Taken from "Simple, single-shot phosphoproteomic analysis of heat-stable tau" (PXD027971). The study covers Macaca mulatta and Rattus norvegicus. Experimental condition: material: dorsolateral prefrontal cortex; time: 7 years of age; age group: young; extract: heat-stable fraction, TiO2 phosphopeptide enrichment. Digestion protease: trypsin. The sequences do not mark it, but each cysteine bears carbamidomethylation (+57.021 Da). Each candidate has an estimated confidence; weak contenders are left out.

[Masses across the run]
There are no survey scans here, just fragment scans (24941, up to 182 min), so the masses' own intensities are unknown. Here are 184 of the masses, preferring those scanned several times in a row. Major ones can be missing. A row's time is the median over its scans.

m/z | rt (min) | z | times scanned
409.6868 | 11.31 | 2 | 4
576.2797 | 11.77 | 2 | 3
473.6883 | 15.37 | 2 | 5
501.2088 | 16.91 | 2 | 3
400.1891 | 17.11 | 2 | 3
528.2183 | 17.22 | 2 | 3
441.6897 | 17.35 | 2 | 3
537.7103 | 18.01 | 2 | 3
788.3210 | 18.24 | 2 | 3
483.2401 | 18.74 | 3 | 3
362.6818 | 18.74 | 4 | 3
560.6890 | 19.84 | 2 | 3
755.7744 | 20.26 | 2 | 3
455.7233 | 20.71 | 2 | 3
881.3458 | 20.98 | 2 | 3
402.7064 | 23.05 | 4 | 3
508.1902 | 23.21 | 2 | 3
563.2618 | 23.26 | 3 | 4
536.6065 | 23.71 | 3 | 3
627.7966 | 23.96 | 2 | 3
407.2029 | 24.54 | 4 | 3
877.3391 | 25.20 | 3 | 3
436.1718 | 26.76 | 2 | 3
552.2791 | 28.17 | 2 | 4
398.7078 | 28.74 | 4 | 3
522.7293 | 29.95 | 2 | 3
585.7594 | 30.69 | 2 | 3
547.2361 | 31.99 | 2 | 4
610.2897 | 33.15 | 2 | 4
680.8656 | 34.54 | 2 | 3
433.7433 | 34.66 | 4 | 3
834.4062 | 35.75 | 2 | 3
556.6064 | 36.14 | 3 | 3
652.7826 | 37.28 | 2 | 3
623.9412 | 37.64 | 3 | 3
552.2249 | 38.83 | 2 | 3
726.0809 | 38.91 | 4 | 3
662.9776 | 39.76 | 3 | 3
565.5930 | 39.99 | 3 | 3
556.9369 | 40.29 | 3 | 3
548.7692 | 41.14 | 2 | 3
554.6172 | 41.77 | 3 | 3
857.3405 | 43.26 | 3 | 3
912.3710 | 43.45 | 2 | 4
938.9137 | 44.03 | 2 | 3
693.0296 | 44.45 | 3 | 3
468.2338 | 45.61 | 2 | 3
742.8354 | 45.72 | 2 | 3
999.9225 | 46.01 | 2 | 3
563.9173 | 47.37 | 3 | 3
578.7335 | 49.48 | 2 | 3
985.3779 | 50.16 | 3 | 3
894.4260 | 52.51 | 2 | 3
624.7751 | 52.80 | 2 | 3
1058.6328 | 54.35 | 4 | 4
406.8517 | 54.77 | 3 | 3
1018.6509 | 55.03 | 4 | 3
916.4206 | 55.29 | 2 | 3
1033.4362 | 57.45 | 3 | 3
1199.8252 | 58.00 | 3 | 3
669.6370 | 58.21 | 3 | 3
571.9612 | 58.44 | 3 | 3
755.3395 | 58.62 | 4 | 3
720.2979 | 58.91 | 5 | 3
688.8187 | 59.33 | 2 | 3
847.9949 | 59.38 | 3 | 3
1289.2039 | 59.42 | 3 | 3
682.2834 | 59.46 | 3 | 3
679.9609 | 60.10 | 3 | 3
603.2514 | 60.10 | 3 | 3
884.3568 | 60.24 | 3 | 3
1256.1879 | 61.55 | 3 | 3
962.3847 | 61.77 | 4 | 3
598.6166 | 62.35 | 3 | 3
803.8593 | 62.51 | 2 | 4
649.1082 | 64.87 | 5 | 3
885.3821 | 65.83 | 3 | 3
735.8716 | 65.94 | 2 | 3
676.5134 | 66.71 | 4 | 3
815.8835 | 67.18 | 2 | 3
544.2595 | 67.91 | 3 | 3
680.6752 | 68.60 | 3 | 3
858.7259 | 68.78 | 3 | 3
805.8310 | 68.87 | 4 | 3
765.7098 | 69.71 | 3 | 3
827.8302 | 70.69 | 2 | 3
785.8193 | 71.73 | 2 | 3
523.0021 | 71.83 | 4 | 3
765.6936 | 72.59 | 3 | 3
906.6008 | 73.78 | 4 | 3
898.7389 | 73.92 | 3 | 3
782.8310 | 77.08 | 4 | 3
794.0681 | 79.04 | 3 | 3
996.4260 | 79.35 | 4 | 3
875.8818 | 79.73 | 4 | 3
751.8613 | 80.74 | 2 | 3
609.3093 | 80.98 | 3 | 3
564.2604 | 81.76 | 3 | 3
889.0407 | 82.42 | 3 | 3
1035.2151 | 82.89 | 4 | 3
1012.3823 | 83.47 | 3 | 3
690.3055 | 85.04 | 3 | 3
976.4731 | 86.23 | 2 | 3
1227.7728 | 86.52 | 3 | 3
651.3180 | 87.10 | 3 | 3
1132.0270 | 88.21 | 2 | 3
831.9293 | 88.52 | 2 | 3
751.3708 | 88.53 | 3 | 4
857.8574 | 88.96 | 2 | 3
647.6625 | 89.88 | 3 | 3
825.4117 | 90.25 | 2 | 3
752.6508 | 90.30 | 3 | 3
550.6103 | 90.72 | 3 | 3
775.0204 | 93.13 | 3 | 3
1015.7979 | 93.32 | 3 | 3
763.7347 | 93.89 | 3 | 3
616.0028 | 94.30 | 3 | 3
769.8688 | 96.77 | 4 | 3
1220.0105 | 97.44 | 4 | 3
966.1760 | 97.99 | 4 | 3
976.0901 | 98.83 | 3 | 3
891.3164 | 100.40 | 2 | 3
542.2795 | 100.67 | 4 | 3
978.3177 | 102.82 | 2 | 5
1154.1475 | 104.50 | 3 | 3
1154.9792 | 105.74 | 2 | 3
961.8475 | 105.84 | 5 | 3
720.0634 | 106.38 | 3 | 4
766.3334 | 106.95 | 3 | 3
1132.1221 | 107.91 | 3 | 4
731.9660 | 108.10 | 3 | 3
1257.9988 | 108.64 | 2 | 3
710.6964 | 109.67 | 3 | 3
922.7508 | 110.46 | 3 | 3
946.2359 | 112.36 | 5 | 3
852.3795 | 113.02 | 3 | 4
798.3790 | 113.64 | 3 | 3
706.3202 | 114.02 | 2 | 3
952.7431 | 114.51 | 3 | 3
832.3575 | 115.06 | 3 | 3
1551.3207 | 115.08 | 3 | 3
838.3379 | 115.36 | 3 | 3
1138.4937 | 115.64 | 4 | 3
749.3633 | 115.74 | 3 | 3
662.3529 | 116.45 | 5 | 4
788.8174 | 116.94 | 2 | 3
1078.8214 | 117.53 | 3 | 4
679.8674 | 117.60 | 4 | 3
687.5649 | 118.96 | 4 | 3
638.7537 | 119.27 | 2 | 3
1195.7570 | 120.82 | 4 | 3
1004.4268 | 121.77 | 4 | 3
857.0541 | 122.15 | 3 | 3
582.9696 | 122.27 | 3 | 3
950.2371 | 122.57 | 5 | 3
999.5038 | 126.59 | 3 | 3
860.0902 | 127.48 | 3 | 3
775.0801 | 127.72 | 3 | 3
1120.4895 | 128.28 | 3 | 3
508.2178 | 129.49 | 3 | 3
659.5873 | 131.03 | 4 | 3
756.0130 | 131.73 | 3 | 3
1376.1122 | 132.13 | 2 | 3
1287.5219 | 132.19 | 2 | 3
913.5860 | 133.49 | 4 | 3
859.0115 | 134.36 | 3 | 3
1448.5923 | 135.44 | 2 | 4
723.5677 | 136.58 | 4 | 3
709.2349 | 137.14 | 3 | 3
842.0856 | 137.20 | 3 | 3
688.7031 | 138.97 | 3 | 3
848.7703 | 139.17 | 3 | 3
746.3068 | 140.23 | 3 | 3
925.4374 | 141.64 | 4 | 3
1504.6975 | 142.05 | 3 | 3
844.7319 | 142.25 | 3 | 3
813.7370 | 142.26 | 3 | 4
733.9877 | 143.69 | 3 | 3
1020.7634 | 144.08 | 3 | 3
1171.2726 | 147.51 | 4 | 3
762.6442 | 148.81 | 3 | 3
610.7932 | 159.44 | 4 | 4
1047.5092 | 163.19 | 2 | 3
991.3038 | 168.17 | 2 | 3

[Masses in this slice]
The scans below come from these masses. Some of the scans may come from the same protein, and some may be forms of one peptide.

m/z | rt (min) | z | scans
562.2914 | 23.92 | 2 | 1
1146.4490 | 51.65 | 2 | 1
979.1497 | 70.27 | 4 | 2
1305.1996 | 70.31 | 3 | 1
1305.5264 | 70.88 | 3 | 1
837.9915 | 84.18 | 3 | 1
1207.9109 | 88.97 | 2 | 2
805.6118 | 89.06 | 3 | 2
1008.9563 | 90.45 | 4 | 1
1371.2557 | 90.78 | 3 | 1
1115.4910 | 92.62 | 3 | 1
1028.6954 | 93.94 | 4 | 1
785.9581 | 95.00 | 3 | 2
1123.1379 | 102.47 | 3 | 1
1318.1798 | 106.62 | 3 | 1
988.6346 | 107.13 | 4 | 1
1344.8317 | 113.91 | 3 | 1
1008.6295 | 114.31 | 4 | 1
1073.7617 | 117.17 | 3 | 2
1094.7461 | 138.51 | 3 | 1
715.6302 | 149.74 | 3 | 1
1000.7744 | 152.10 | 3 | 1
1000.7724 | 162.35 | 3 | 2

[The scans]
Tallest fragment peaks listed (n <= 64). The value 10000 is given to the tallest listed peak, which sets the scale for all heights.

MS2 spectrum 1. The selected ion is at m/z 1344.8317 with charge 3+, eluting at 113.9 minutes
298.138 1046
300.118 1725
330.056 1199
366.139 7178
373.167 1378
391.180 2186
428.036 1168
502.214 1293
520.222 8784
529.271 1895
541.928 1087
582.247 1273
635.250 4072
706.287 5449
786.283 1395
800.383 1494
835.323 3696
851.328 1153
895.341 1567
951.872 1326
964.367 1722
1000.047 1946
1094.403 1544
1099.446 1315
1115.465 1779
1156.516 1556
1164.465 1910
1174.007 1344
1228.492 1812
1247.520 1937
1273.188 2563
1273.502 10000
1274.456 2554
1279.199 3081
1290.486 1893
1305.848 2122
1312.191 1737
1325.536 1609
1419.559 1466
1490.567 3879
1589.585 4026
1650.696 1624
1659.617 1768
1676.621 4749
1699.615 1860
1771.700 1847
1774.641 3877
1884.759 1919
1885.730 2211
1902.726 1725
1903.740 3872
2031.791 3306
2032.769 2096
Interpreted peaks: 391.180 is y3 +EDK, 520.222 is y4 +E, 635.250 is y5 +D, 706.287 is y6 +A, 835.323 is y7 +E, 964.367 is y8 +E, 1774.641 is y15, 1902.726 is y16 +K, 951.872 is y16++, 2031.791 is y17 +E, 373.167 is y3-H2O, 502.214 is y4-H2O, 1290.486 is y11-H3PO4, 1419.559 is y12-H3PO4, 1490.567 is y13-H3PO4, 1699.615 is y14-H2O, 1676.621 is y15-H3PO4, 1164.465 is y20-NH3++, 298.138 is b3-H2O, 1099.446 is b11-H3PO4, 1228.492 is b12-H3PO4, 1589.585 is b15-H3PO4, 895.341 is b17-H3PO4++, 1273.502 is b24-H3PO4++, 1903.740 is y16 iso1
Suggested sequence: ESVAS[+79.9663]GDDRAEEDMDEAIEKGEAEQS[+79.9663]EEEADEEDK with an M+1 precursor
Estimated probability: 55%
Lower-ranked matches: ES[+79.9663]VASGDDRAEEDMDEAIEKGEAEQS[+79.9663]EEEADEEDK with an M+1 precursor - 30%
The peaks do not settle the modification site.

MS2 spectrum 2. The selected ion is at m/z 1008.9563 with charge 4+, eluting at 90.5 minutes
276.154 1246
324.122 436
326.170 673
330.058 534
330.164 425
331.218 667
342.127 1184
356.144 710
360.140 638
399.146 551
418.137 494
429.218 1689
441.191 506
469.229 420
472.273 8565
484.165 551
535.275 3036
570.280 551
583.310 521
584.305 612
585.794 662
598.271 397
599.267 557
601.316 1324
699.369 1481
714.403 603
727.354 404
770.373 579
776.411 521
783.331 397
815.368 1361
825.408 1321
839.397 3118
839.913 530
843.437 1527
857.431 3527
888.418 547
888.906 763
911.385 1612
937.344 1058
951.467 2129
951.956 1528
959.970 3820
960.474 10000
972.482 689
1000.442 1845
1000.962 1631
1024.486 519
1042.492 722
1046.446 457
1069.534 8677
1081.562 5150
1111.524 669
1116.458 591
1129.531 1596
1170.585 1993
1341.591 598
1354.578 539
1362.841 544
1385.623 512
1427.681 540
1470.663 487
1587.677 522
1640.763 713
Interpreted peaks: 276.154 is y2 +EK, 472.273 is y4 +PV, 601.316 is y5 +E, 714.403 is y6 +L, 843.437 is y7 +E, 972.482 is y8 +E, 1069.534 is y9 +P, 535.275 is y9++, 1170.585 is y10 +T, 585.794 is y10++, 1427.681 is y12 +EQ, 360.140 is b3 +ETE, 1042.492 is b10, 1129.531 is b11 +S, 1341.591 is b13 +PD, 1470.663 is b14 +E, 1640.763 is b16 +GI, 583.310 is y5-H2O, 342.127 is b3-H2O, 441.191 is b4-H2O, 727.354 is b7-H2O, 1024.486 is b10-H2O, 1111.524 is b11-H2O, 326.170 is internal-EPV, 330.164 is internal-TEV, 356.144 is internal-PEE, 399.146 is internal-PDEG, 418.137 is internal-CEQ, 469.229 is internal-PEEL, 598.271 is internal-PEELE
Suggested sequence: ETEVTKGPAESPDEGITTTEGEGECEQTPEELEPVEK with an M+1 precursor
Estimated probability: 90%

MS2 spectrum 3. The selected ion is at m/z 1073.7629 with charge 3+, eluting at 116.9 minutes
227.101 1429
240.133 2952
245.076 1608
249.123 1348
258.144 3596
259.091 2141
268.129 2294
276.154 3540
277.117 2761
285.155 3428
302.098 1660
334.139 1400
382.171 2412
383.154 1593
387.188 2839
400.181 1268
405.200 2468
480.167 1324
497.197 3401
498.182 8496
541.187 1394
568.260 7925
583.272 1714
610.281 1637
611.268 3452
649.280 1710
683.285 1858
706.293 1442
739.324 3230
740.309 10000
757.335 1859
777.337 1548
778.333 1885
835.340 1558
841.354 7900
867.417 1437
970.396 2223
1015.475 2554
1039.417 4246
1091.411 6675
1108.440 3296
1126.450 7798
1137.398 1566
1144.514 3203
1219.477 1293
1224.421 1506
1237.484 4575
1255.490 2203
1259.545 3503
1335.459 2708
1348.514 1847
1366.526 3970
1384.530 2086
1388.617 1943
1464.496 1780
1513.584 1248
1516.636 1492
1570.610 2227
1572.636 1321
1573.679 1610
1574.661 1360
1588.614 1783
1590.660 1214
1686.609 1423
Interpreted peaks: 276.154 is y2 +EK, 405.200 is y3 +E, 568.260 is y4 +Y, 683.285 is y5 +D, 740.309 is y6 +G, 841.354 is y7 +T, 970.396 is y8 +E, 1137.398 is y9 +S[+79.9663], 1224.421 is y10 +S, 1686.609 is y14, 285.155 is b3 +QGV, 400.181 is b4 +D, 757.335 is b7 +DIE, 258.144 is y2-H2O, 387.188 is y3-H2O, 1039.417 is y9-H3PO4, 1126.450 is y10-H3PO4, 1255.490 is y11-H3PO4, 1335.459 is y11-H2O, 1384.530 is y12-H3PO4, 1464.496 is y12-H2O, 1588.614 is y14-H3PO4, 268.129 is b3-NH3, 382.171 is b4-H2O, 383.154 is b4-NH3, 497.197 is b5-H2O, 498.182 is b5-NH3, 610.281 is b6-H2O, 611.268 is b6-NH3, 739.324 is b7-H2O, 867.417 is b8-H2O, 1015.475 is b9-NH3, 1144.514 is b10-NH3, 1259.545 is b11-NH3, 1516.636 is b14-NH3, 1573.679 is b15-NH3, 245.076 is internal-ED, 249.123 is internal-FE-CO, 259.091 is internal-EE, 277.117 is internal-FE, 302.098 is internal-DEG, 334.139 is internal-GFE
Suggested sequence: QGVDDIEKFEDEGAGFEESS[+79.9663]ETGDYEEK
Estimated probability: 98%

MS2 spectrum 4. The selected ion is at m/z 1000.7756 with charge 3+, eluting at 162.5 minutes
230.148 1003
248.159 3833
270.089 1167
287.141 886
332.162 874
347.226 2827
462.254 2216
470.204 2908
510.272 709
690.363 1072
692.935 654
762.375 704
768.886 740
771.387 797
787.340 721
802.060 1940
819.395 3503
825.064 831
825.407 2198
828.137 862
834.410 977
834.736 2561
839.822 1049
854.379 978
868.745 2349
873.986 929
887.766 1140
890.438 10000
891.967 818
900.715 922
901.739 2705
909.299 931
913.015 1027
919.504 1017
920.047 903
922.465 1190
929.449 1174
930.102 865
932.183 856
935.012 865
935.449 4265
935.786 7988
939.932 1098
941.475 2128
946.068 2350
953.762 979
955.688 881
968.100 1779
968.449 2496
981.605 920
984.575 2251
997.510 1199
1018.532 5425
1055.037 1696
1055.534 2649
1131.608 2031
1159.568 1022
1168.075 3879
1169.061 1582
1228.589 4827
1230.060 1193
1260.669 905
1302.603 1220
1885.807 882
Interpreted peaks: 248.159 is y2 +TK, 347.226 is y3 +V, 462.254 is y4 +D, 690.363 is y6 +EV, 819.395 is y7 +E, 890.438 is y8 +A, 1018.532 is y9 +K, 1131.608 is y10 +L, 1260.669 is y11 +E, 768.886 is y13++ +FE, 997.510 is y17++, 1055.037 is y18++ +D, 1168.075 is y20++ +PE, 332.162 is b3 +SLM, 230.148 is y2-H2O, 1159.568 is y20-NH3++, 909.299 is b8-H3PO4, 968.100 is parent-H3PO4+++, 1055.534 is y18++ iso1
Suggested sequence: SLMS[+79.9663]S[+79.9663]PEDLTKDFEELKAEEVDVTK
Estimated probability: 65%
Lower-ranked matches: S[+79.9663]LMSS[+79.9663]PEDLTKDFEELKAEEVDVTK - 25%; S[+79.9663]LMS[+79.9663]SPEDLTKDFEELKAEEVDVTK - 5%
The peaks do not settle the modification site.

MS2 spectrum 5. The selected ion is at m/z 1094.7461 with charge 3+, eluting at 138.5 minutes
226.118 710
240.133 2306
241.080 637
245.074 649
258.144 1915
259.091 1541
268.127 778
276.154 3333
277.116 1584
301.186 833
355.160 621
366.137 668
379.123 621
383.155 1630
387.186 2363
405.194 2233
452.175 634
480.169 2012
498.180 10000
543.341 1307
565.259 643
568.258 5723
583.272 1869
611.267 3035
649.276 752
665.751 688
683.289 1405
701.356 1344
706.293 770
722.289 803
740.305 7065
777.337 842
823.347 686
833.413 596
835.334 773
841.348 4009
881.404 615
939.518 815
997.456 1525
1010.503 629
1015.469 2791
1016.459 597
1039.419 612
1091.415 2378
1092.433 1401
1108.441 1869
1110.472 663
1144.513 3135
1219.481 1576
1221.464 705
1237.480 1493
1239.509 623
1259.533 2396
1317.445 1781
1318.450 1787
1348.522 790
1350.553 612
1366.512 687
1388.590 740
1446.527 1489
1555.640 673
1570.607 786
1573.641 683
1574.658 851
Compared with scan 3, the neutral mass is about 62.95 Da heavier. The peaks in common include that scan's y2, y3, y4, y5 and y7.
Interpreted peaks: 276.154 is y2 +EK, 405.194 is y3 +E, 568.258 is y4 +Y, 683.289 is y5 +D, 841.348 is y7 +TG, 268.127 is b3 +[-17.0265]-QGV, 383.155 is b4 +D, 498.180 is b5 +D, 611.267 is b6 +I, 740.305 is b7 +E, 1015.469 is b9 +KF, 1144.513 is b10 +E, 1259.533 is b11 +D, 1388.590 is b12 +E, 1573.641 is b15 +GAG, 258.144 is y2-H2O, 387.186 is y3-H2O, 823.347 is y7-H2O, 1039.419 is y9-H3PO4, 480.169 is b5-H2O, 722.289 is b7-H2O, 997.456 is b9-H2O, 1555.640 is b15-H2O, 240.133 is a3, 355.160 is a4, 583.272 is a6, 241.080 is internal-EE-H2O, 245.074 is internal-ED, 259.091 is internal-EE, 277.116 is internal-FE
Suggested sequence: [-17.0265]-QGVDDIEKFEDEGAGFEES[+79.9663]S[+79.9663]ETGDYEEK
Estimated probability: 98%

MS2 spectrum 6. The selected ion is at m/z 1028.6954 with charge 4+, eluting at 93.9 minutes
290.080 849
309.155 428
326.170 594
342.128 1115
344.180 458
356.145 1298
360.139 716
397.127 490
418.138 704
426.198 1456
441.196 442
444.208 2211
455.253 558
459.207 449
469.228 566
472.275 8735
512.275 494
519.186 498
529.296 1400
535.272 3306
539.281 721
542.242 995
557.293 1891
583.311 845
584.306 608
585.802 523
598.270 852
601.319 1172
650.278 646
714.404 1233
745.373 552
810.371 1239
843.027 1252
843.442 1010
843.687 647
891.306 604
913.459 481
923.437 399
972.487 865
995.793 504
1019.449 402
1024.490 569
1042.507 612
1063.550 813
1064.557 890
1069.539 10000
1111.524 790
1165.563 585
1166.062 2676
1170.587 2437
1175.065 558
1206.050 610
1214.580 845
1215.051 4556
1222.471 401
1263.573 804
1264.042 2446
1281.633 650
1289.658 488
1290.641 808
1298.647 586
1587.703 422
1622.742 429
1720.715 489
Interpreted peaks: 472.275 is y4, 601.319 is y5 +E, 714.404 is y6 +L, 843.442 is y7 +E, 972.487 is y8 +E, 1069.539 is y9 +P, 535.272 is y9++, 1170.587 is y10 +T, 585.802 is y10++, 1298.647 is y11 +Q, 1587.703 is y13 +CE, 360.139 is b3 +ETE, 459.207 is b4 +V, 745.373 is b7 +TKG, 913.459 is b9 +PA, 1042.507 is b10 +E, 1720.715 is b16, 455.253 is y4-NH3, 583.311 is y5-H2O, 342.128 is b3-H2O, 441.196 is b4-H2O, 542.242 is b5-H2O, 1024.490 is b10-H2O, 1111.524 is b11-H3PO4, 1622.742 is b16-H3PO4, 290.080 is internal-EC, 326.170 is internal-EPV, 356.145 is internal-PEE, 418.138 is internal-CEQ, 469.228 is internal-PEEL, 519.186 is internal-CEQT, 598.270 is internal-PEELE
Suggested sequence: ETEVTKGPAES[+79.9663]PDEGITTTEGEGECEQTPEELEPVEK
Estimated probability: 85%

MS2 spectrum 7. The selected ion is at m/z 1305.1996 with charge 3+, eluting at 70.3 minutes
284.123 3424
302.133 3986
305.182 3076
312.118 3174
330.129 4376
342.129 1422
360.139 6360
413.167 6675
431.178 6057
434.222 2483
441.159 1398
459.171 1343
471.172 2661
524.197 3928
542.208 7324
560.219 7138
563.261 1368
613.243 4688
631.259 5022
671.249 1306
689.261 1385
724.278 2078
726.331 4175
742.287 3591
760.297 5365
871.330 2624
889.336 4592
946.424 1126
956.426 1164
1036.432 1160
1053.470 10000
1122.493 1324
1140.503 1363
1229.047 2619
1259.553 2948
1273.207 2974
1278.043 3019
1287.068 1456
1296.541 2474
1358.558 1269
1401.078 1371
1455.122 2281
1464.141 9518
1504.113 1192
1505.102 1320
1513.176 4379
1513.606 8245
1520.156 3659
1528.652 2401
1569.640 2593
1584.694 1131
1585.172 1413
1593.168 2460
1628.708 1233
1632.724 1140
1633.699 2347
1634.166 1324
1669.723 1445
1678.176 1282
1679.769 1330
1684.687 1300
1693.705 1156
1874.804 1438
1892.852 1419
Interpreted peaks: 305.182 is y3 +SAK, 434.222 is y4 +E, 563.261 is y5 +E, 726.331 is y6 +Y, 956.426 is y8 +TE, 1053.470 is y9 +P, 1278.043 is y22++, 302.133 is b3 +AET, 431.178 is b4 +E, 560.219 is b5 +E, 631.259 is b6 +A, 760.297 is b7 +E, 889.336 is b8 +E, 1036.432 is y9-NH3, 1122.493 is y10-H3PO4, 1259.553 is y11-H3PO4, 1632.724 is y15-H3PO4, 946.424 is y17-H3PO4++, 1229.047 is y22-H3PO4++, 1464.141 is y26-H3PO4++, 1504.113 is y26-H2O++, 1528.652 is y27-H3PO4++, 1593.168 is y28-H3PO4++, 1628.708 is y29-H3PO4++, 284.123 is b3-H2O, 413.167 is b4-H2O, 542.208 is b5-H2O, 613.243 is b6-H2O, 742.287 is b7-H2O, 871.330 is b8-H2O, 312.118 is internal-EEA-H2O, 330.129 is internal-EEA, 342.129 is internal-ETE-H2O, 360.139 is internal-ETE, 459.171 is internal-EEAE, 471.172 is internal-PEED
Suggested sequence: AETEEAEEPEEDGEEHICVSASKHS[+79.9663]PTEYEESAK
Estimated probability: 55%
Lower-ranked matches: AETEEAEEPEEDGEEHICVSAS[+79.9663]KHSPTEYEESAK - 25%; AETEEAEEPEEDGEEHICVS[+79.9663]ASKHSPTEYEESAK - 20%
The peaks do not settle the modification site.

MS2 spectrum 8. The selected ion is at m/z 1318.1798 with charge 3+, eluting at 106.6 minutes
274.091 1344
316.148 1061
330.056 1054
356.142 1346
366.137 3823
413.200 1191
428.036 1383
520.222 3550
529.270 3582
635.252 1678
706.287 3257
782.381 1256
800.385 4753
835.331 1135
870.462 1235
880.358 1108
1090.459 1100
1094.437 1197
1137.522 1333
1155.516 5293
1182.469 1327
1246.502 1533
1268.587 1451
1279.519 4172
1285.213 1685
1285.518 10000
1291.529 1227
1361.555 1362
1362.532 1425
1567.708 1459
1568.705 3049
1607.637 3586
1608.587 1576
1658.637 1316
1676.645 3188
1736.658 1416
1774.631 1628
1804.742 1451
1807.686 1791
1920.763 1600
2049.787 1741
Interpreted peaks: 520.222 is y4, 635.252 is y5 +D, 706.287 is y6 +A, 835.331 is y7 +E, 1774.631 is y15, 316.148 is b3 +ESV, 1246.502 is b12, 1361.555 is b13 +D, 1607.637 is b15 +MD, 1736.658 is b16 +E, 1807.686 is b17 +A, 1920.763 is b18 +I, 2049.787 is b19 +E, 1676.645 is y15-H3PO4, 1804.742 is y16-H3PO4
Suggested sequence: ESVASGDDRAEEDMDEAIEKGEAEQS[+79.9663]EEEADEEDK with an M+1 precursor
Estimated probability: 90%

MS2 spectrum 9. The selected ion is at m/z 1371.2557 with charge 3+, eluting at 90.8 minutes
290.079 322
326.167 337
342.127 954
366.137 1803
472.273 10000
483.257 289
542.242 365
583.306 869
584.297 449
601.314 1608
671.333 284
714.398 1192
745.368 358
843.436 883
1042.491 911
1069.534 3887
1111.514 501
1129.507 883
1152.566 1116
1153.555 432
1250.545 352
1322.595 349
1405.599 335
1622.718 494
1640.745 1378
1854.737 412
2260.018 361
The same neutral mass as scan 6, in a different charge state, but 3 min earlier. A modification may sit on another residue here, which would move the fragments between the two sites. The peaks in common include that scan's b7, b10, y4, y5, y6, y7 and y9.
Interpreted peaks: 472.273 is y4, 601.314 is y5 +E, 714.398 is y6 +L, 843.436 is y7 +E, 1069.534 is y9 +PE, 1250.545 is y10 +T[+79.9663], 745.368 is b7, 1042.491 is b10 +PAE, 1640.745 is b16, 583.306 is y5-H2O, 1152.566 is y10-H3PO4, 342.127 is b3-H2O, 542.242 is b5-H2O, 1111.514 is b11-H2O, 290.079 is internal-EC, 326.167 is internal-EPV
Suggested sequence: ETEVTKGPAESPDEGITTTEGEGECEQT[+79.9663]PEELEPVEK
Estimated probability: 85%

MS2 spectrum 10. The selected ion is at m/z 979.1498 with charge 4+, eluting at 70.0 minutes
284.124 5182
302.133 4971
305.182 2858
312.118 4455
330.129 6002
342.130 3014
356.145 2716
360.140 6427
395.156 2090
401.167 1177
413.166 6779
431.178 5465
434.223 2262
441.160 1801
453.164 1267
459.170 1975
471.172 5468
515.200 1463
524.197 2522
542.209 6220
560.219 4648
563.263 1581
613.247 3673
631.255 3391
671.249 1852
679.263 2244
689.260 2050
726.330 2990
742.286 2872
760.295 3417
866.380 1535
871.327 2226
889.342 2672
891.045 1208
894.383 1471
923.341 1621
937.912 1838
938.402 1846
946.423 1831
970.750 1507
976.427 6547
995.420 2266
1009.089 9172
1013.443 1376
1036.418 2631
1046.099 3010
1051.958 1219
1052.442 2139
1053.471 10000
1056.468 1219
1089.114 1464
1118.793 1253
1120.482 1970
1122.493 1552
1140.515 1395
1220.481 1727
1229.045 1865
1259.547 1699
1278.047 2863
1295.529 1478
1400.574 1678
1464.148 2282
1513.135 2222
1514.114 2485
Interpreted peaks: 305.182 is y3 +SAK, 434.223 is y4 +E, 563.263 is y5 +E, 726.330 is y6 +Y, 1053.471 is y9 +PTE, 1220.481 is y10 +S[+79.9663], 679.263 is y11++ +H, 995.420 is y17++, 1051.958 is y18++ +I, 1120.482 is y19++ +H, 1278.047 is y22++ +GEE, 1513.135 is y26++, 1009.089 is y26+++, 1118.793 is y29+++ +AEE, 302.133 is b3 +AET, 431.178 is b4 +E, 560.219 is b5 +E, 631.255 is b6 +A, 760.295 is b7 +E, 889.342 is b8 +E, 938.402 is y8-H2O, 1122.493 is y10-H3PO4, 1259.547 is y11-H3PO4, 946.423 is y17-H3PO4++, 1229.045 is y22-H3PO4++, 1464.148 is y26-H3PO4++, 284.124 is b3-H2O, 413.166 is b4-H2O, 542.209 is b5-H2O, 613.247 is b6-H2O, 742.286 is b7-H2O, 871.327 is b8-H2O, 312.118 is internal-EEA-H2O, 330.129 is internal-EEA, 342.130 is internal-ETE-H2O, 356.145 is internal-EEP, 360.140 is internal-ETE, 459.170 is internal-EEAE, 471.172 is internal-PEED
Suggested sequence: AETEEAEEPEEDGEEHICVSASKHS[+79.9663]PTEYEESAK
Estimated probability: 85%
Lower-ranked matches: AETEEAEEPEEDGEEHICVS[+79.9663]ASKHSPTEYEESAK - 5%
The peaks do not settle the modification site.

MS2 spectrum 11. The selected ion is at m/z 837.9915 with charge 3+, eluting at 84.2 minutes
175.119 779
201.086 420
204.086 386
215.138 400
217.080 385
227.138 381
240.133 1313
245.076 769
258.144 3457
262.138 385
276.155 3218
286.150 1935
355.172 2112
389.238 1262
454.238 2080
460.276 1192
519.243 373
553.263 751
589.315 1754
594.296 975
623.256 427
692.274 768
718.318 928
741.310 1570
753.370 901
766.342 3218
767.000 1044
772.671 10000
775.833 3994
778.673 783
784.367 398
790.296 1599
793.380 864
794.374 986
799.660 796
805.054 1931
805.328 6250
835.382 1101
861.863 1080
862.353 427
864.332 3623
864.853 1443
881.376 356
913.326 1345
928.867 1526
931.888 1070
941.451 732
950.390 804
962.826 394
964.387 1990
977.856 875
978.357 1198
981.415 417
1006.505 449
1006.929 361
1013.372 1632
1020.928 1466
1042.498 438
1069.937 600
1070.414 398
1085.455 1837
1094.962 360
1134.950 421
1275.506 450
Interpreted peaks: 276.155 is y2 +EK, 389.238 is y3 +L, 460.276 is y4 +A, 589.315 is y5 +E, 835.382 is y7 +MD, 718.318 is y12++, 775.833 is y13++ +D, 861.863 is y15++ +GD, 286.150 is b2 +RE, 623.256 is b5 +S[+79.9663]VA, 258.144 is y2-H2O, 931.888 is y17-H3PO4++, 981.415 is y18-H3PO4++, 355.172 is b3-H3PO4, 454.238 is b4-H3PO4, 692.274 is b6-H3PO4, 864.332 is b8-H3PO4, 790.296 is b14-H3PO4++, 913.326 is b16-H3PO4++, 977.856 is b17-H3PO4++, 1013.372 is b18-H3PO4++, 805.328 is parent-H3PO4+++, 201.086 is internal-AE, 217.080 is internal-ED-CO, 245.076 is internal-ED, 978.357 is b17-H3PO4++ iso1
Suggested sequence: RES[+79.9663]VAS[+79.9663]GDDRAEEDMDEALEK
Estimated probability: 50%
Lower-ranked matches: RES[+79.9663]VAS[+79.9663]GDDRAEEDMDEAIEK - 50%
The sequence fits with Ile and with Leu.

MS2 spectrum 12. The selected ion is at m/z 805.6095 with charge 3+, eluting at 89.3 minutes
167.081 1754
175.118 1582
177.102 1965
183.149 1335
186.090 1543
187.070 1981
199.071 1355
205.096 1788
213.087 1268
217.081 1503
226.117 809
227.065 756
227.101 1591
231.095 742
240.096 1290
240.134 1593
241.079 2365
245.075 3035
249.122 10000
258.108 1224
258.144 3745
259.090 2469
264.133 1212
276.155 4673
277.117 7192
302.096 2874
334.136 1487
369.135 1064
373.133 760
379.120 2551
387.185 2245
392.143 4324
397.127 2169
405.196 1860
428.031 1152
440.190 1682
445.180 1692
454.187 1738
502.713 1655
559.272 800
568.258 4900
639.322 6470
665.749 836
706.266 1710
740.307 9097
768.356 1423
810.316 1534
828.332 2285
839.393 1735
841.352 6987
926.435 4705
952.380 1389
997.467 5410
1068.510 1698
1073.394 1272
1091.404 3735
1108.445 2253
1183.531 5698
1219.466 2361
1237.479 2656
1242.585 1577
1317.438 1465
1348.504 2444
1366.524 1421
Against scan 3, this peptide measures about 804.46 Da lighter. Shared peaks include that scan's y2, y3, y4, y6 and y7.
Interpreted peaks: 276.155 is y2 +EK, 405.196 is y3 +E, 568.258 is y4 +Y, 740.307 is y6 +GD, 841.352 is y7 +T, 277.117 is b2 +FE, 392.143 is b3 +D, 706.266 is b7, 258.144 is y2-H2O, 387.185 is y3-H2O, 952.380 is y8-H2O, 249.122 is a2, 240.096 is internal-EGA-H2O, 258.108 is internal-EGA, 302.096 is internal-DEG, 334.136 is internal-GFE, 373.133 is internal-DEGA
Suggested sequence: FEDEGAGFEES[+79.9663]S[+79.9663]ETGDYEEK
Estimated probability: 90%

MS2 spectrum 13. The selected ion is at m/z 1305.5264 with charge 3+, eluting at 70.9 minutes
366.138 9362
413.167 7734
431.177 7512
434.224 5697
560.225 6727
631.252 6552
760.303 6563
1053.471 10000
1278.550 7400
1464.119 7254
Interpreted peaks: 434.224 is y4, 1053.471 is y9, 431.177 is b4, 560.225 is b5 +E, 631.252 is b6 +A, 760.303 is b7 +E, 1464.119 is y26-H3PO4++, 413.167 is b4-H2O
Suggested sequence: AETEEAEEPEEDGEEHICVSASKHS[+79.9663]PTEYEESAK with an M+1 precursor
Estimated probability: 45%
Lower-ranked matches: AETEEAEEPEEDGEEHICVSAS[+79.9663]KHSPTEYEESAK with an M+1 precursor - 10%; AETEEAEEPEEDGEEHICVS[+79.9663]ASKHSPTEYEESAK with an M+1 precursor - 5%
The peaks do not settle the modification site.

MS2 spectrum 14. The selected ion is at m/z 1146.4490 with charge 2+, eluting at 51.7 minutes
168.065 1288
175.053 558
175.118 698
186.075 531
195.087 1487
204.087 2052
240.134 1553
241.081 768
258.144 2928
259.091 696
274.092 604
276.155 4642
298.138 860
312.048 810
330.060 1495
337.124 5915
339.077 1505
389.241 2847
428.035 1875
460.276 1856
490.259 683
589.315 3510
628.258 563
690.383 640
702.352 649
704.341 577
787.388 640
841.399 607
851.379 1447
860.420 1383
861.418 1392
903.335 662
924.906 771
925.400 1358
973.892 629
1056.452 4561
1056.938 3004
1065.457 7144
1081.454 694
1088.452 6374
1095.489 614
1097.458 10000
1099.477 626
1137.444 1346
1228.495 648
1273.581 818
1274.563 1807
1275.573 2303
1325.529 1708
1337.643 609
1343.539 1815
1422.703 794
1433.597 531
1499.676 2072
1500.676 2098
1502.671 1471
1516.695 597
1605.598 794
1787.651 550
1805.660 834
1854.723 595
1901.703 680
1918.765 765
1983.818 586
Interpreted peaks: 276.155 is y2 +EK, 389.241 is y3 +L, 460.276 is y4 +A, 589.315 is y5 +E, 704.341 is y6 +D, 851.379 is y7 +M[+15.9949], 258.144 is y2-H2O, 1433.597 is y12-H2O, 298.138 is b3-H2O, 628.258 is b7-H3PO4, 1099.477 is b11-H3PO4, 1228.495 is b12-H3PO4, 1343.539 is b13-H3PO4, 1605.598 is b15-H3PO4, 1805.660 is b17-H3PO4, 903.335 is b17-H3PO4++, 1918.765 is b18-H3PO4, 1097.458 is parent-H3PO4++, 1137.444 is parent-H2O++
Suggested sequence: ESVAS[+79.9663]GDDRAEEDM[+15.9949]DEALEK
Estimated probability: 35%
Lower-ranked matches: ES[+79.9663]VASGDDRAEEDM[+15.9949]DEALEK - 30%; ES[+79.9663]VASGDDRAEEDM[+15.9949]DEAIEK - 30%

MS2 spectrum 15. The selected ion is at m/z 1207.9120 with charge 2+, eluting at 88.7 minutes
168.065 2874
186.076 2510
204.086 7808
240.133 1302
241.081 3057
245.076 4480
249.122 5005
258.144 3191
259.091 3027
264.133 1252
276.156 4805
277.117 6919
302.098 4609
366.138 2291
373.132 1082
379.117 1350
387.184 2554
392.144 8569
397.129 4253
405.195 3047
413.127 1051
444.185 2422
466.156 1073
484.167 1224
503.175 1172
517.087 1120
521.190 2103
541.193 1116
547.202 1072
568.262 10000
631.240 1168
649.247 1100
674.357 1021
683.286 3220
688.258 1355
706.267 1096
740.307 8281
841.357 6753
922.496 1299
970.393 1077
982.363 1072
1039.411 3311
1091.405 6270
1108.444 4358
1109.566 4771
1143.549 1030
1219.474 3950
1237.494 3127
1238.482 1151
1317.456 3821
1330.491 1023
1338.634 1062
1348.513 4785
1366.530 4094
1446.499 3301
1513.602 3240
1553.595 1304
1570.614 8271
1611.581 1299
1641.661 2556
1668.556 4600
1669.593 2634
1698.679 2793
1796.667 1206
The same neutral mass as scan 12, in a different charge state. The peaks in common include scan 12's b2, b3, b7, y2, y3, y4, y6 and y7.
Interpreted peaks: 276.156 is y2 +EK, 405.195 is y3 +E, 568.262 is y4 +Y, 683.286 is y5 +D, 740.307 is y6 +G, 841.357 is y7 +T, 970.393 is y8 +E, 277.117 is b2 +FE, 392.144 is b3 +D, 521.190 is b4 +E, 649.247 is b6 +GA, 706.267 is b7 +G, 982.363 is b9 +FE, 258.144 is y2-H2O, 387.184 is y3-H2O, 1039.411 is y9-H3PO4, 1611.581 is y13-H3PO4, 1796.667 is y16-H3PO4, 503.175 is b4-H2O, 631.240 is b6-H2O, 688.258 is b7-H2O, 249.122 is a2, 302.098 is internal-DEG, 373.132 is internal-DEGA
Suggested sequence: FEDEGAGFEES[+79.9663]S[+79.9663]ETGDYEEK
Estimated probability: 99%

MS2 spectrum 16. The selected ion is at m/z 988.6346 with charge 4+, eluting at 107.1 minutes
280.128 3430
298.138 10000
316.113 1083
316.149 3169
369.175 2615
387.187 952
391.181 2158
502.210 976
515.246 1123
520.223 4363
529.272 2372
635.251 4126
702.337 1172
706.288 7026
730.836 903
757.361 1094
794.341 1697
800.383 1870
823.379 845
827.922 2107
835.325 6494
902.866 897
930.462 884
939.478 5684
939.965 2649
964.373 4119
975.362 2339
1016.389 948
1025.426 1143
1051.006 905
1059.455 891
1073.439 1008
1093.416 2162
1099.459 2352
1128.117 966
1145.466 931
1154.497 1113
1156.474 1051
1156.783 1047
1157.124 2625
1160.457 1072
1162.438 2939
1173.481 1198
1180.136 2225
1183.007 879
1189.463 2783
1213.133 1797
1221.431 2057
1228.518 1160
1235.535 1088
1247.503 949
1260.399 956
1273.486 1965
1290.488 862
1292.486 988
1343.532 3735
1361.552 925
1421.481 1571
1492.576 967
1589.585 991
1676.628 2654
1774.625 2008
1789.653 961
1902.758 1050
Interpreted peaks: 391.181 is y3 +EDK, 520.223 is y4 +E, 635.251 is y5 +D, 706.288 is y6 +A, 835.325 is y7 +E, 964.373 is y8 +E, 1093.416 is y9 +E, 1260.399 is y10 +S[+79.9663], 1774.625 is y15, 1016.389 is y17++ +EK, 316.149 is b3 +ESV, 387.187 is b4 +A, 1361.552 is b13, 1492.576 is b14 +M, 1025.426 is b19++, 502.210 is y4-H2O, 1162.438 is y10-H3PO4, 1290.488 is y11-H3PO4, 1676.628 is y15-H3PO4, 902.866 is y16-H3PO4++, 1059.455 is y19-H3PO4++, 298.138 is b3-H2O, 369.175 is b4-H2O, 1099.459 is b11-H2O, 1228.518 is b12-H2O, 1343.532 is b13-H2O, 1589.585 is b15-H2O, 1789.653 is b17-H2O, 1902.758 is b18-H2O, 1173.481 is b22-H2O++, 316.113 is internal-DEA
Suggested sequence: ESVASGDDRAEEDMDEAIEKGEAEQS[+79.9663]EEEADEEDK
Estimated probability: 99%

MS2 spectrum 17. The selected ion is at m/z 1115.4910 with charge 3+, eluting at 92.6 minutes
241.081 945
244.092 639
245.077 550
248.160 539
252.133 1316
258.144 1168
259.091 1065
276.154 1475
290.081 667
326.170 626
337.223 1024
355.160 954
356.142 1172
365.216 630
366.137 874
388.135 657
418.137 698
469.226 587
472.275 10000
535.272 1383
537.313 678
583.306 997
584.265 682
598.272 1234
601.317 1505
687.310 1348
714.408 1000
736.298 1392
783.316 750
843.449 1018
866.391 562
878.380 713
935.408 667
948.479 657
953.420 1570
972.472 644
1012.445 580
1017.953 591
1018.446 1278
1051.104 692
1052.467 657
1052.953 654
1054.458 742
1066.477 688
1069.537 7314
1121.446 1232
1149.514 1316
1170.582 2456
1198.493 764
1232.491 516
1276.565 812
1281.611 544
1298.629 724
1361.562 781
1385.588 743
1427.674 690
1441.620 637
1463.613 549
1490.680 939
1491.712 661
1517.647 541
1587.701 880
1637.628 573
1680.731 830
Relative to scan 9, this peptide measures about 767.29 Da lighter. Recurring here: scan 9's y4, y5, y6, y7 and y9.
Interpreted peaks: 276.154 is y2 +EK, 472.275 is y4 +PV, 601.317 is y5 +E, 714.408 is y6 +L, 843.449 is y7 +E, 972.472 is y8 +E, 1069.537 is y9 +P, 535.272 is y9++, 1170.582 is y10 +T, 1298.629 is y11 +Q, 1427.674 is y12 +E, 1587.701 is y13 +C, 355.160 is b4, 783.316 is b8, 953.420 is b10 +GI, 1054.458 is b11 +T, 1385.588 is b14 +TTE, 258.144 is y2-H2O, 583.306 is y5-H2O, 1281.611 is y11-NH3, 878.380 is y15-H2O++, 935.408 is b10-H2O, 241.081 is internal-EE-H2O, 244.092 is internal-GEG, 245.077 is internal-DE, 259.091 is internal-EE, 290.081 is internal-EC, 326.170 is internal-EPV, 356.142 is internal-PEE, 418.137 is internal-CEQ, 469.226 is internal-PEEL, 598.272 is internal-PEELE
Suggested sequence: GPAESPDEGITTTEGEGECEQTPEELEPVEK
Estimated probability: 99%

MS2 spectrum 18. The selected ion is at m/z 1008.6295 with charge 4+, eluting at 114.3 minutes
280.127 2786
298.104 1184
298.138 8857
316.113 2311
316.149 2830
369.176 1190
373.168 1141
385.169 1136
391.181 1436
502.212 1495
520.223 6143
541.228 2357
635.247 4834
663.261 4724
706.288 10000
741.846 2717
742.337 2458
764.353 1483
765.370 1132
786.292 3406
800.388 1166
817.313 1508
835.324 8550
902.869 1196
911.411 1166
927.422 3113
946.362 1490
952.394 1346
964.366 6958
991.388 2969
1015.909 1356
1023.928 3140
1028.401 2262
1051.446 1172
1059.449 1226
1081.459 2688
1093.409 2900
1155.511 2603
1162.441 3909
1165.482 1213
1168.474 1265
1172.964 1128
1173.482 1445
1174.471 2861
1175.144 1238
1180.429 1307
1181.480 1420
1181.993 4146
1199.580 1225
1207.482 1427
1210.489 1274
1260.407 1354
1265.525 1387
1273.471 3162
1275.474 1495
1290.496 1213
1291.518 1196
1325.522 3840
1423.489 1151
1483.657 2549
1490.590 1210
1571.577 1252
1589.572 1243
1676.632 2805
Compared with scan 16, this peptide measures about 79.98 Da heavier. The peaks in common include that scan's y3, y4, y5, y6, y7, y8, y9 and y10.
Interpreted peaks: 391.181 is y3 +EDK, 520.223 is y4 +E, 635.247 is y5 +D, 706.288 is y6 +A, 835.324 is y7 +E, 964.366 is y8 +E, 1093.409 is y9 +E, 1260.407 is y10 +S[+79.9663], 1172.964 is y20++, 316.149 is b3 +ESV, 373.168 is y3-H2O, 502.212 is y4-H2O, 817.313 is y7-H2O, 946.362 is y8-H2O, 1162.441 is y10-H3PO4, 1290.496 is y11-H3PO4, 1676.632 is y15-H3PO4, 902.869 is y16-H3PO4++, 1023.928 is y18-H3PO4++, 1059.449 is y19-H3PO4++, 1181.480 is y21-H3PO4++, 298.138 is b3-H2O, 369.176 is b4-H2O, 1423.489 is b13-H2O, 1589.572 is b15-H3PO4, 1173.482 is b22-H3PO4++, 298.104 is internal-DEA-H2O, 316.113 is internal-DEA
Suggested sequence: ESVAS[+79.9663]GDDRAEEDMDEAIEKGEAEQS[+79.9663]EEEADEEDK
Estimated probability: 75%
Lower-ranked matches: ES[+79.9663]VASGDDRAEEDMDEAIEKGEAEQS[+79.9663]EEEADEEDK - 25%
The peaks do not settle the modification site.

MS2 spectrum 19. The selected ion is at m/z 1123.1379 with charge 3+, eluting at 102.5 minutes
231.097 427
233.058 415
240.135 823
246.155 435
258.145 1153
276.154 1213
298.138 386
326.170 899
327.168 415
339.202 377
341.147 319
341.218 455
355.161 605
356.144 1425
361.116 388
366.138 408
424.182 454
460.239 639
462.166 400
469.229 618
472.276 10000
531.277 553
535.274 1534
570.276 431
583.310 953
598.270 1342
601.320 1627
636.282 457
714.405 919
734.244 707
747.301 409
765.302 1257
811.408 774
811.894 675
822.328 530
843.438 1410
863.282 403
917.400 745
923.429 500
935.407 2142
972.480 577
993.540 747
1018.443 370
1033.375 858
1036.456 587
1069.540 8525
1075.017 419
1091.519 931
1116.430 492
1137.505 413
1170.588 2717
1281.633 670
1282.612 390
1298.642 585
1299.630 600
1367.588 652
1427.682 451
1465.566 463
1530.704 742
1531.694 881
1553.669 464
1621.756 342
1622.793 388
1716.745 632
Against scan 9, the neutral mass is about 744.35 Da lighter. Shared peaks include that scan's y4, y5, y6, y7 and y9. Moved by the same mass: scan 9's b10 to 298.138 (b3 here).
Interpreted peaks: 276.154 is y2 +EK, 472.276 is y4 +PV, 601.320 is y5 +E, 714.405 is y6 +L, 843.438 is y7 +E, 972.480 is y8 +E, 1069.540 is y9 +P, 535.274 is y9++, 1170.588 is y10 +T, 1298.642 is y11 +Q, 1427.682 is y12 +E, 1716.745 is y14 +EC, 298.138 is b3 +PAE, 863.282 is b8, 1465.566 is b14, 258.145 is y2-H2O, 583.310 is y5-H2O, 1281.633 is y11-NH3, 765.302 is b8-H3PO4, 1367.588 is b14-H3PO4, 1553.669 is b16-H3PO4, 231.097 is internal-TE, 326.170 is internal-EPV, 327.168 is internal-QTP, 356.144 is internal-PEE, 469.229 is internal-PEEL, 598.270 is internal-PEELE
Suggested sequence: PAES[+79.9663]PDEGITTTEGEGECEQTPEELEPVEK
Estimated probability: 90%

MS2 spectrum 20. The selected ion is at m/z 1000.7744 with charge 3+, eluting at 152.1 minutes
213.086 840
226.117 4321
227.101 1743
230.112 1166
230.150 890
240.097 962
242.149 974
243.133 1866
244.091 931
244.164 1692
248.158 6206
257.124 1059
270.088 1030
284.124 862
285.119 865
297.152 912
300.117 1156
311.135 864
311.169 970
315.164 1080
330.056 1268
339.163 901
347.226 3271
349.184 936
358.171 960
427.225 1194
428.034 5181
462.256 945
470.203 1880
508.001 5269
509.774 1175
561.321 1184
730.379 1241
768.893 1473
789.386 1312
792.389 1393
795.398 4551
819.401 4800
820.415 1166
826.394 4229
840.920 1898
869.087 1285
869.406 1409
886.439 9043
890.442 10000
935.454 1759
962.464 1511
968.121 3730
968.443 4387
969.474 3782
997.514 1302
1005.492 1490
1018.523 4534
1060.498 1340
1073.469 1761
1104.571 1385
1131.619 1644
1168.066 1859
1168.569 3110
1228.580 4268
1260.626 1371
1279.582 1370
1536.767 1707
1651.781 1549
Interpreted peaks: 248.158 is y2 +TK, 347.226 is y3 +V, 462.256 is y4 +D, 561.321 is y5 +V, 819.401 is y7 +EE, 890.442 is y8 +A, 1018.523 is y9 +K, 509.774 is y9++, 1131.619 is y10 +L, 1536.767 is y13 +FEE, 768.893 is y13++, 1651.781 is y14 +D, 826.394 is y14++, 997.514 is y17++ +LTK, 1168.066 is y20++ +PED, 230.150 is y2-H2O, 968.121 is parent-H3PO4+++, 1168.569 is y20++ iso1
Suggested sequence: S[+79.9663]LMSS[+79.9663]PEDLTKDFEELKAEEVDVTK
Estimated probability: 50%
Lower-ranked matches: SLMS[+79.9663]S[+79.9663]PEDLTKDFEELKAEEVDVTK - 30%; S[+79.9663]LMS[+79.9663]SPEDLTKDFEELKAEEVDVTK - 20%
The peaks do not settle the modification site.

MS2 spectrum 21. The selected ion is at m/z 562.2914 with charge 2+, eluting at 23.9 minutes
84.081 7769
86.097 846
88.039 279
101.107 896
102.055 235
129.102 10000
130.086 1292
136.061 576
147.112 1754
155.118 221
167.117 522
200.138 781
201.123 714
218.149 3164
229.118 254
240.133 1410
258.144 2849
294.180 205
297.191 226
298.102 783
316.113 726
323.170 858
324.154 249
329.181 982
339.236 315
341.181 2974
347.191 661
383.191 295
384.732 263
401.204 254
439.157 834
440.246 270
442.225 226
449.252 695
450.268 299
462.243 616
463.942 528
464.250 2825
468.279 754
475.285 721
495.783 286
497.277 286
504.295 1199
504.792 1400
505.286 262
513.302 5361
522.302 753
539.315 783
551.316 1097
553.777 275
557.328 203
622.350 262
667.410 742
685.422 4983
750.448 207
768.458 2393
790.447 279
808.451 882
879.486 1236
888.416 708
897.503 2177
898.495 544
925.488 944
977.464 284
Interpreted peaks: 147.112 is y1 +K, 218.149 is y2 +A, 347.191 is y3 +E, 475.285 is y4 +K, 685.422 is y6 +PL, 258.144 is b2 +KE, 439.157 is b3 +T[+79.9663], 977.464 is b8, 129.102 is y1-H2O, 130.086 is y1-NH3, 200.138 is y2-H2O, 201.123 is y2-NH3, 329.181 is y3-H2O, 667.410 is y6-H2O, 768.458 is y7-H3PO4, 384.732 is y7-H3PO4++, 897.503 is y8-H3PO4, 449.252 is y8-H3PO4++, 240.133 is b2-H2O, 341.181 is b3-H3PO4, 551.316 is b5-H3PO4, 808.451 is b7-H3PO4, 888.416 is b7-H2O, 879.486 is b8-H3PO4, 440.246 is b8-H3PO4++, 101.107 is a1, 513.302 is parent-H3PO4++, 553.777 is parent-NH3++, 339.236 is internal-PLK, 468.279 is internal-PLKE, 539.315 is internal-PLKEA, 84.081 is immonium K-NH3, 86.097 is immonium L/I, 102.055 is immonium E
Suggested sequence: KET[+79.9663]PLKEAK
Estimated probability: 99%

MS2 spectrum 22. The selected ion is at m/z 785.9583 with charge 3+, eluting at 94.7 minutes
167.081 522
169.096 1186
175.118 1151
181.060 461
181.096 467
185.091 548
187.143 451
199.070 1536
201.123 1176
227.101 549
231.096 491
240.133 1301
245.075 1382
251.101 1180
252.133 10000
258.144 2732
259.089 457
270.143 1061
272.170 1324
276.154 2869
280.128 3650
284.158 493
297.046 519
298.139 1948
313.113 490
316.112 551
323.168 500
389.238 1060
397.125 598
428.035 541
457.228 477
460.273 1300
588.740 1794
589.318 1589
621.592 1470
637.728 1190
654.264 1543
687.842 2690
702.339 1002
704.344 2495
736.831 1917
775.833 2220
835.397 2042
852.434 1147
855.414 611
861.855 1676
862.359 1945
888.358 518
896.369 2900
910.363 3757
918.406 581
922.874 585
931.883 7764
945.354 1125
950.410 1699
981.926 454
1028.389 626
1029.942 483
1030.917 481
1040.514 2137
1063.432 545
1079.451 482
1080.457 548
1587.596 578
Interpreted peaks: 276.154 is y2 +EK, 389.238 is y3 +L, 460.273 is y4 +A, 589.318 is y5 +E, 704.344 is y6 +D, 950.410 is y8 +DM, 1079.451 is y9 +E, 775.833 is y13++, 861.855 is y15++ +GD, 945.354 is y16++ +S[+79.9663], 297.046 is b2 +ES[+79.9663], 258.144 is y2-H2O, 896.369 is y16-H3PO4++, 931.883 is y17-H3PO4++, 199.070 is b2-H3PO4, 298.139 is b3-H3PO4, 316.112 is internal-DEA, 862.359 is y15++ iso1, 1080.457 is y9 iso1
Suggested sequence: ES[+79.9663]VAS[+79.9663]GDDRAEEDMDEALEK
Estimated probability: 50%
Lower-ranked matches: ES[+79.9663]VAS[+79.9663]GDDRAEEDMDEAIEK - 50%
The sequence fits with Ile and with Leu.

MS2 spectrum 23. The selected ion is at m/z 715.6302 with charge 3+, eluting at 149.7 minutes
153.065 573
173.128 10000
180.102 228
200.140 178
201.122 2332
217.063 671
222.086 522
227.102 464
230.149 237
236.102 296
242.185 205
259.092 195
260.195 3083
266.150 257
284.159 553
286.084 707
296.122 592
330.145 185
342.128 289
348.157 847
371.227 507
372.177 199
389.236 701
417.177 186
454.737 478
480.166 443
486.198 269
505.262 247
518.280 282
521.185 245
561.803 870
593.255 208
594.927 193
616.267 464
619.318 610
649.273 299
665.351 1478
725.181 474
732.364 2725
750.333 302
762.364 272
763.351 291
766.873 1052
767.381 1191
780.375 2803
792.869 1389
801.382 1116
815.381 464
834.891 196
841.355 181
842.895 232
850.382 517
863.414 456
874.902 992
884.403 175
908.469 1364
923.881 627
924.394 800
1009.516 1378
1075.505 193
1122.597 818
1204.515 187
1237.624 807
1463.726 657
Interpreted peaks: 260.195 is y2 +LK, 389.236 is y3 +E, 518.280 is y4 +E, 665.351 is y5 +F, 780.375 is y6 +D, 908.469 is y7 +K, 454.737 is y7++, 1009.516 is y8 +T, 505.262 is y8++, 1122.597 is y9 +L, 561.803 is y9++, 1237.624 is y10 +D, 619.318 is y10++, 1463.726 is y12 +PE, 732.364 is y12++, 201.122 is b2 +SL, 348.157 is b3 +M[+15.9949], 242.185 is y2-H2O, 371.227 is y3-H2O, 762.364 is y6-H2O, 763.351 is y6-NH3, 766.873 is y13-H3PO4++, 850.382 is y14-H3PO4++, 284.159 is b3-CH4SO, 330.145 is b3-H2O, 417.177 is b4-H3PO4, 173.128 is a2, 227.102 is internal-PE, 230.149 is internal-TK, 259.092 is internal-EE, 342.128 is internal-PED, 372.177 is internal-EEL, 521.185 is internal-DFEE, 767.381 is y13-H3PO4++ iso1
Suggested sequence: SLM[+15.9949]S[+79.9663]S[+79.9663]PEDLTKDFEELK
Estimated probability: 99%

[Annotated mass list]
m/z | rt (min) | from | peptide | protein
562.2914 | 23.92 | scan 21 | KET[+79.9663]PLKEAK | Microtubule-associated protein 1B (G7MU92)
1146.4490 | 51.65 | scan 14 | ESVAS[+79.9663]GDDRAEEDM[+15.9949]DEALEK (site uncertain) | Microtubule-associated protein 1B (G7MU92)
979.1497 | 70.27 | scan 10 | AETEEAEEPEEDGEEHICVSASKHS[+79.9663]PTEYEESAK (site uncertain) | Microtubule-associated protein 1B (G7MU92)
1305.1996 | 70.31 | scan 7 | AETEEAEEPEEDGEEHICVSASKHS[+79.9663]PTEYEESAK (site uncertain) | Microtubule-associated protein 1B (G7MU92)
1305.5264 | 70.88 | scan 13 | AETEEAEEPEEDGEEHICVSASKHS[+79.9663]PTEYEESAK with an M+1 precursor (only a guess) | Microtubule-associated protein 1B (G7MU92), if the peptide is right
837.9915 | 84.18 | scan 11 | RES[+79.9663]VAS[+79.9663]GDDRAEEDMDEALEK (I or L uncertain) | Microtubule-associated protein 1B (G7MU92)
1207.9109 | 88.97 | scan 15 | FEDEGAGFEES[+79.9663]S[+79.9663]ETGDYEEK | Microtubule-associated protein 1B (G7MU92)
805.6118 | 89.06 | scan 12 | FEDEGAGFEES[+79.9663]S[+79.9663]ETGDYEEK | Microtubule-associated protein 1B (G7MU92)
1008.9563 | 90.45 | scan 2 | ETEVTKGPAESPDEGITTTEGEGECEQTPEELEPVEK with an M+1 precursor | Microtubule-associated protein 1B (G7MU92)
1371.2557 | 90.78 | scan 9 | ETEVTKGPAESPDEGITTTEGEGECEQT[+79.9663]PEELEPVEK | Microtubule-associated protein 1B (G7MU92)
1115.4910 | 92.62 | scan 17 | GPAESPDEGITTTEGEGECEQTPEELEPVEK | Microtubule-associated protein 1B (G7MU92)
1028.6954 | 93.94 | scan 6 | ETEVTKGPAES[+79.9663]PDEGITTTEGEGECEQTPEELEPVEK | Microtubule-associated protein 1B (G7MU92)
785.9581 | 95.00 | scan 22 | ES[+79.9663]VAS[+79.9663]GDDRAEEDMDEALEK (I or L uncertain) | Microtubule-associated protein 1B (G7MU92)
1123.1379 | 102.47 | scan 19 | PAES[+79.9663]PDEGITTTEGEGECEQTPEELEPVEK | Microtubule-associated protein 1B (G7MU92)
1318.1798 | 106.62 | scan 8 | ESVASGDDRAEEDMDEAIEKGEAEQS[+79.9663]EEEADEEDK with an M+1 precursor | Microtubule-associated protein 1B (G7MU92)
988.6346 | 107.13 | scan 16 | ESVASGDDRAEEDMDEAIEKGEAEQS[+79.9663]EEEADEEDK | Microtubule-associated protein 1B (G7MU92)
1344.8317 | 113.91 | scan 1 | ESVAS[+79.9663]GDDRAEEDMDEAIEKGEAEQS[+79.9663]EEEADEEDK with an M+1 precursor (site uncertain) | Microtubule-associated protein 1B (G7MU92)
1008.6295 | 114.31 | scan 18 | ESVAS[+79.9663]GDDRAEEDMDEAIEKGEAEQS[+79.9663]EEEADEEDK (site uncertain) | Microtubule-associated protein 1B (G7MU92)
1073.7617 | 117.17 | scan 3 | QGVDDIEKFEDEGAGFEESS[+79.9663]ETGDYEEK | Microtubule-associated protein 1B (G7MU92)
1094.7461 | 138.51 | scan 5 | [-17.0265]-QGVDDIEKFEDEGAGFEES[+79.9663]S[+79.9663]ETGDYEEK | Microtubule-associated protein 1B (G7MU92)
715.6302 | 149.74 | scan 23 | SLM[+15.9949]S[+79.9663]S[+79.9663]PEDLTKDFEELK | Microtubule-associated protein 1B (G7MU92)
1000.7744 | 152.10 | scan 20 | S[+79.9663]LMSS[+79.9663]PEDLTKDFEELKAEEVDVTK (site uncertain) | Microtubule-associated protein 1B (G7MU92)
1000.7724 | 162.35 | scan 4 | SLMS[+79.9663]S[+79.9663]PEDLTKDFEELKAEEVDVTK (site uncertain) | Microtubule-associated protein 1B (G7MU92)

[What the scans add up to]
- Scans 1, 2, 3, 4, 5, 6, 7, 8, 9, 10, 11, 12, 14, 15, 16, 17, 18, 19, 20, 21, 22 and 23: 12 peptides of Microtubule-associated protein 1B (EGK_16567, G7MU92). These scans cover residues 702-710, 828-852, 881-979 and 990-1025 of its 2468 residues. Scan 13 may belong here too.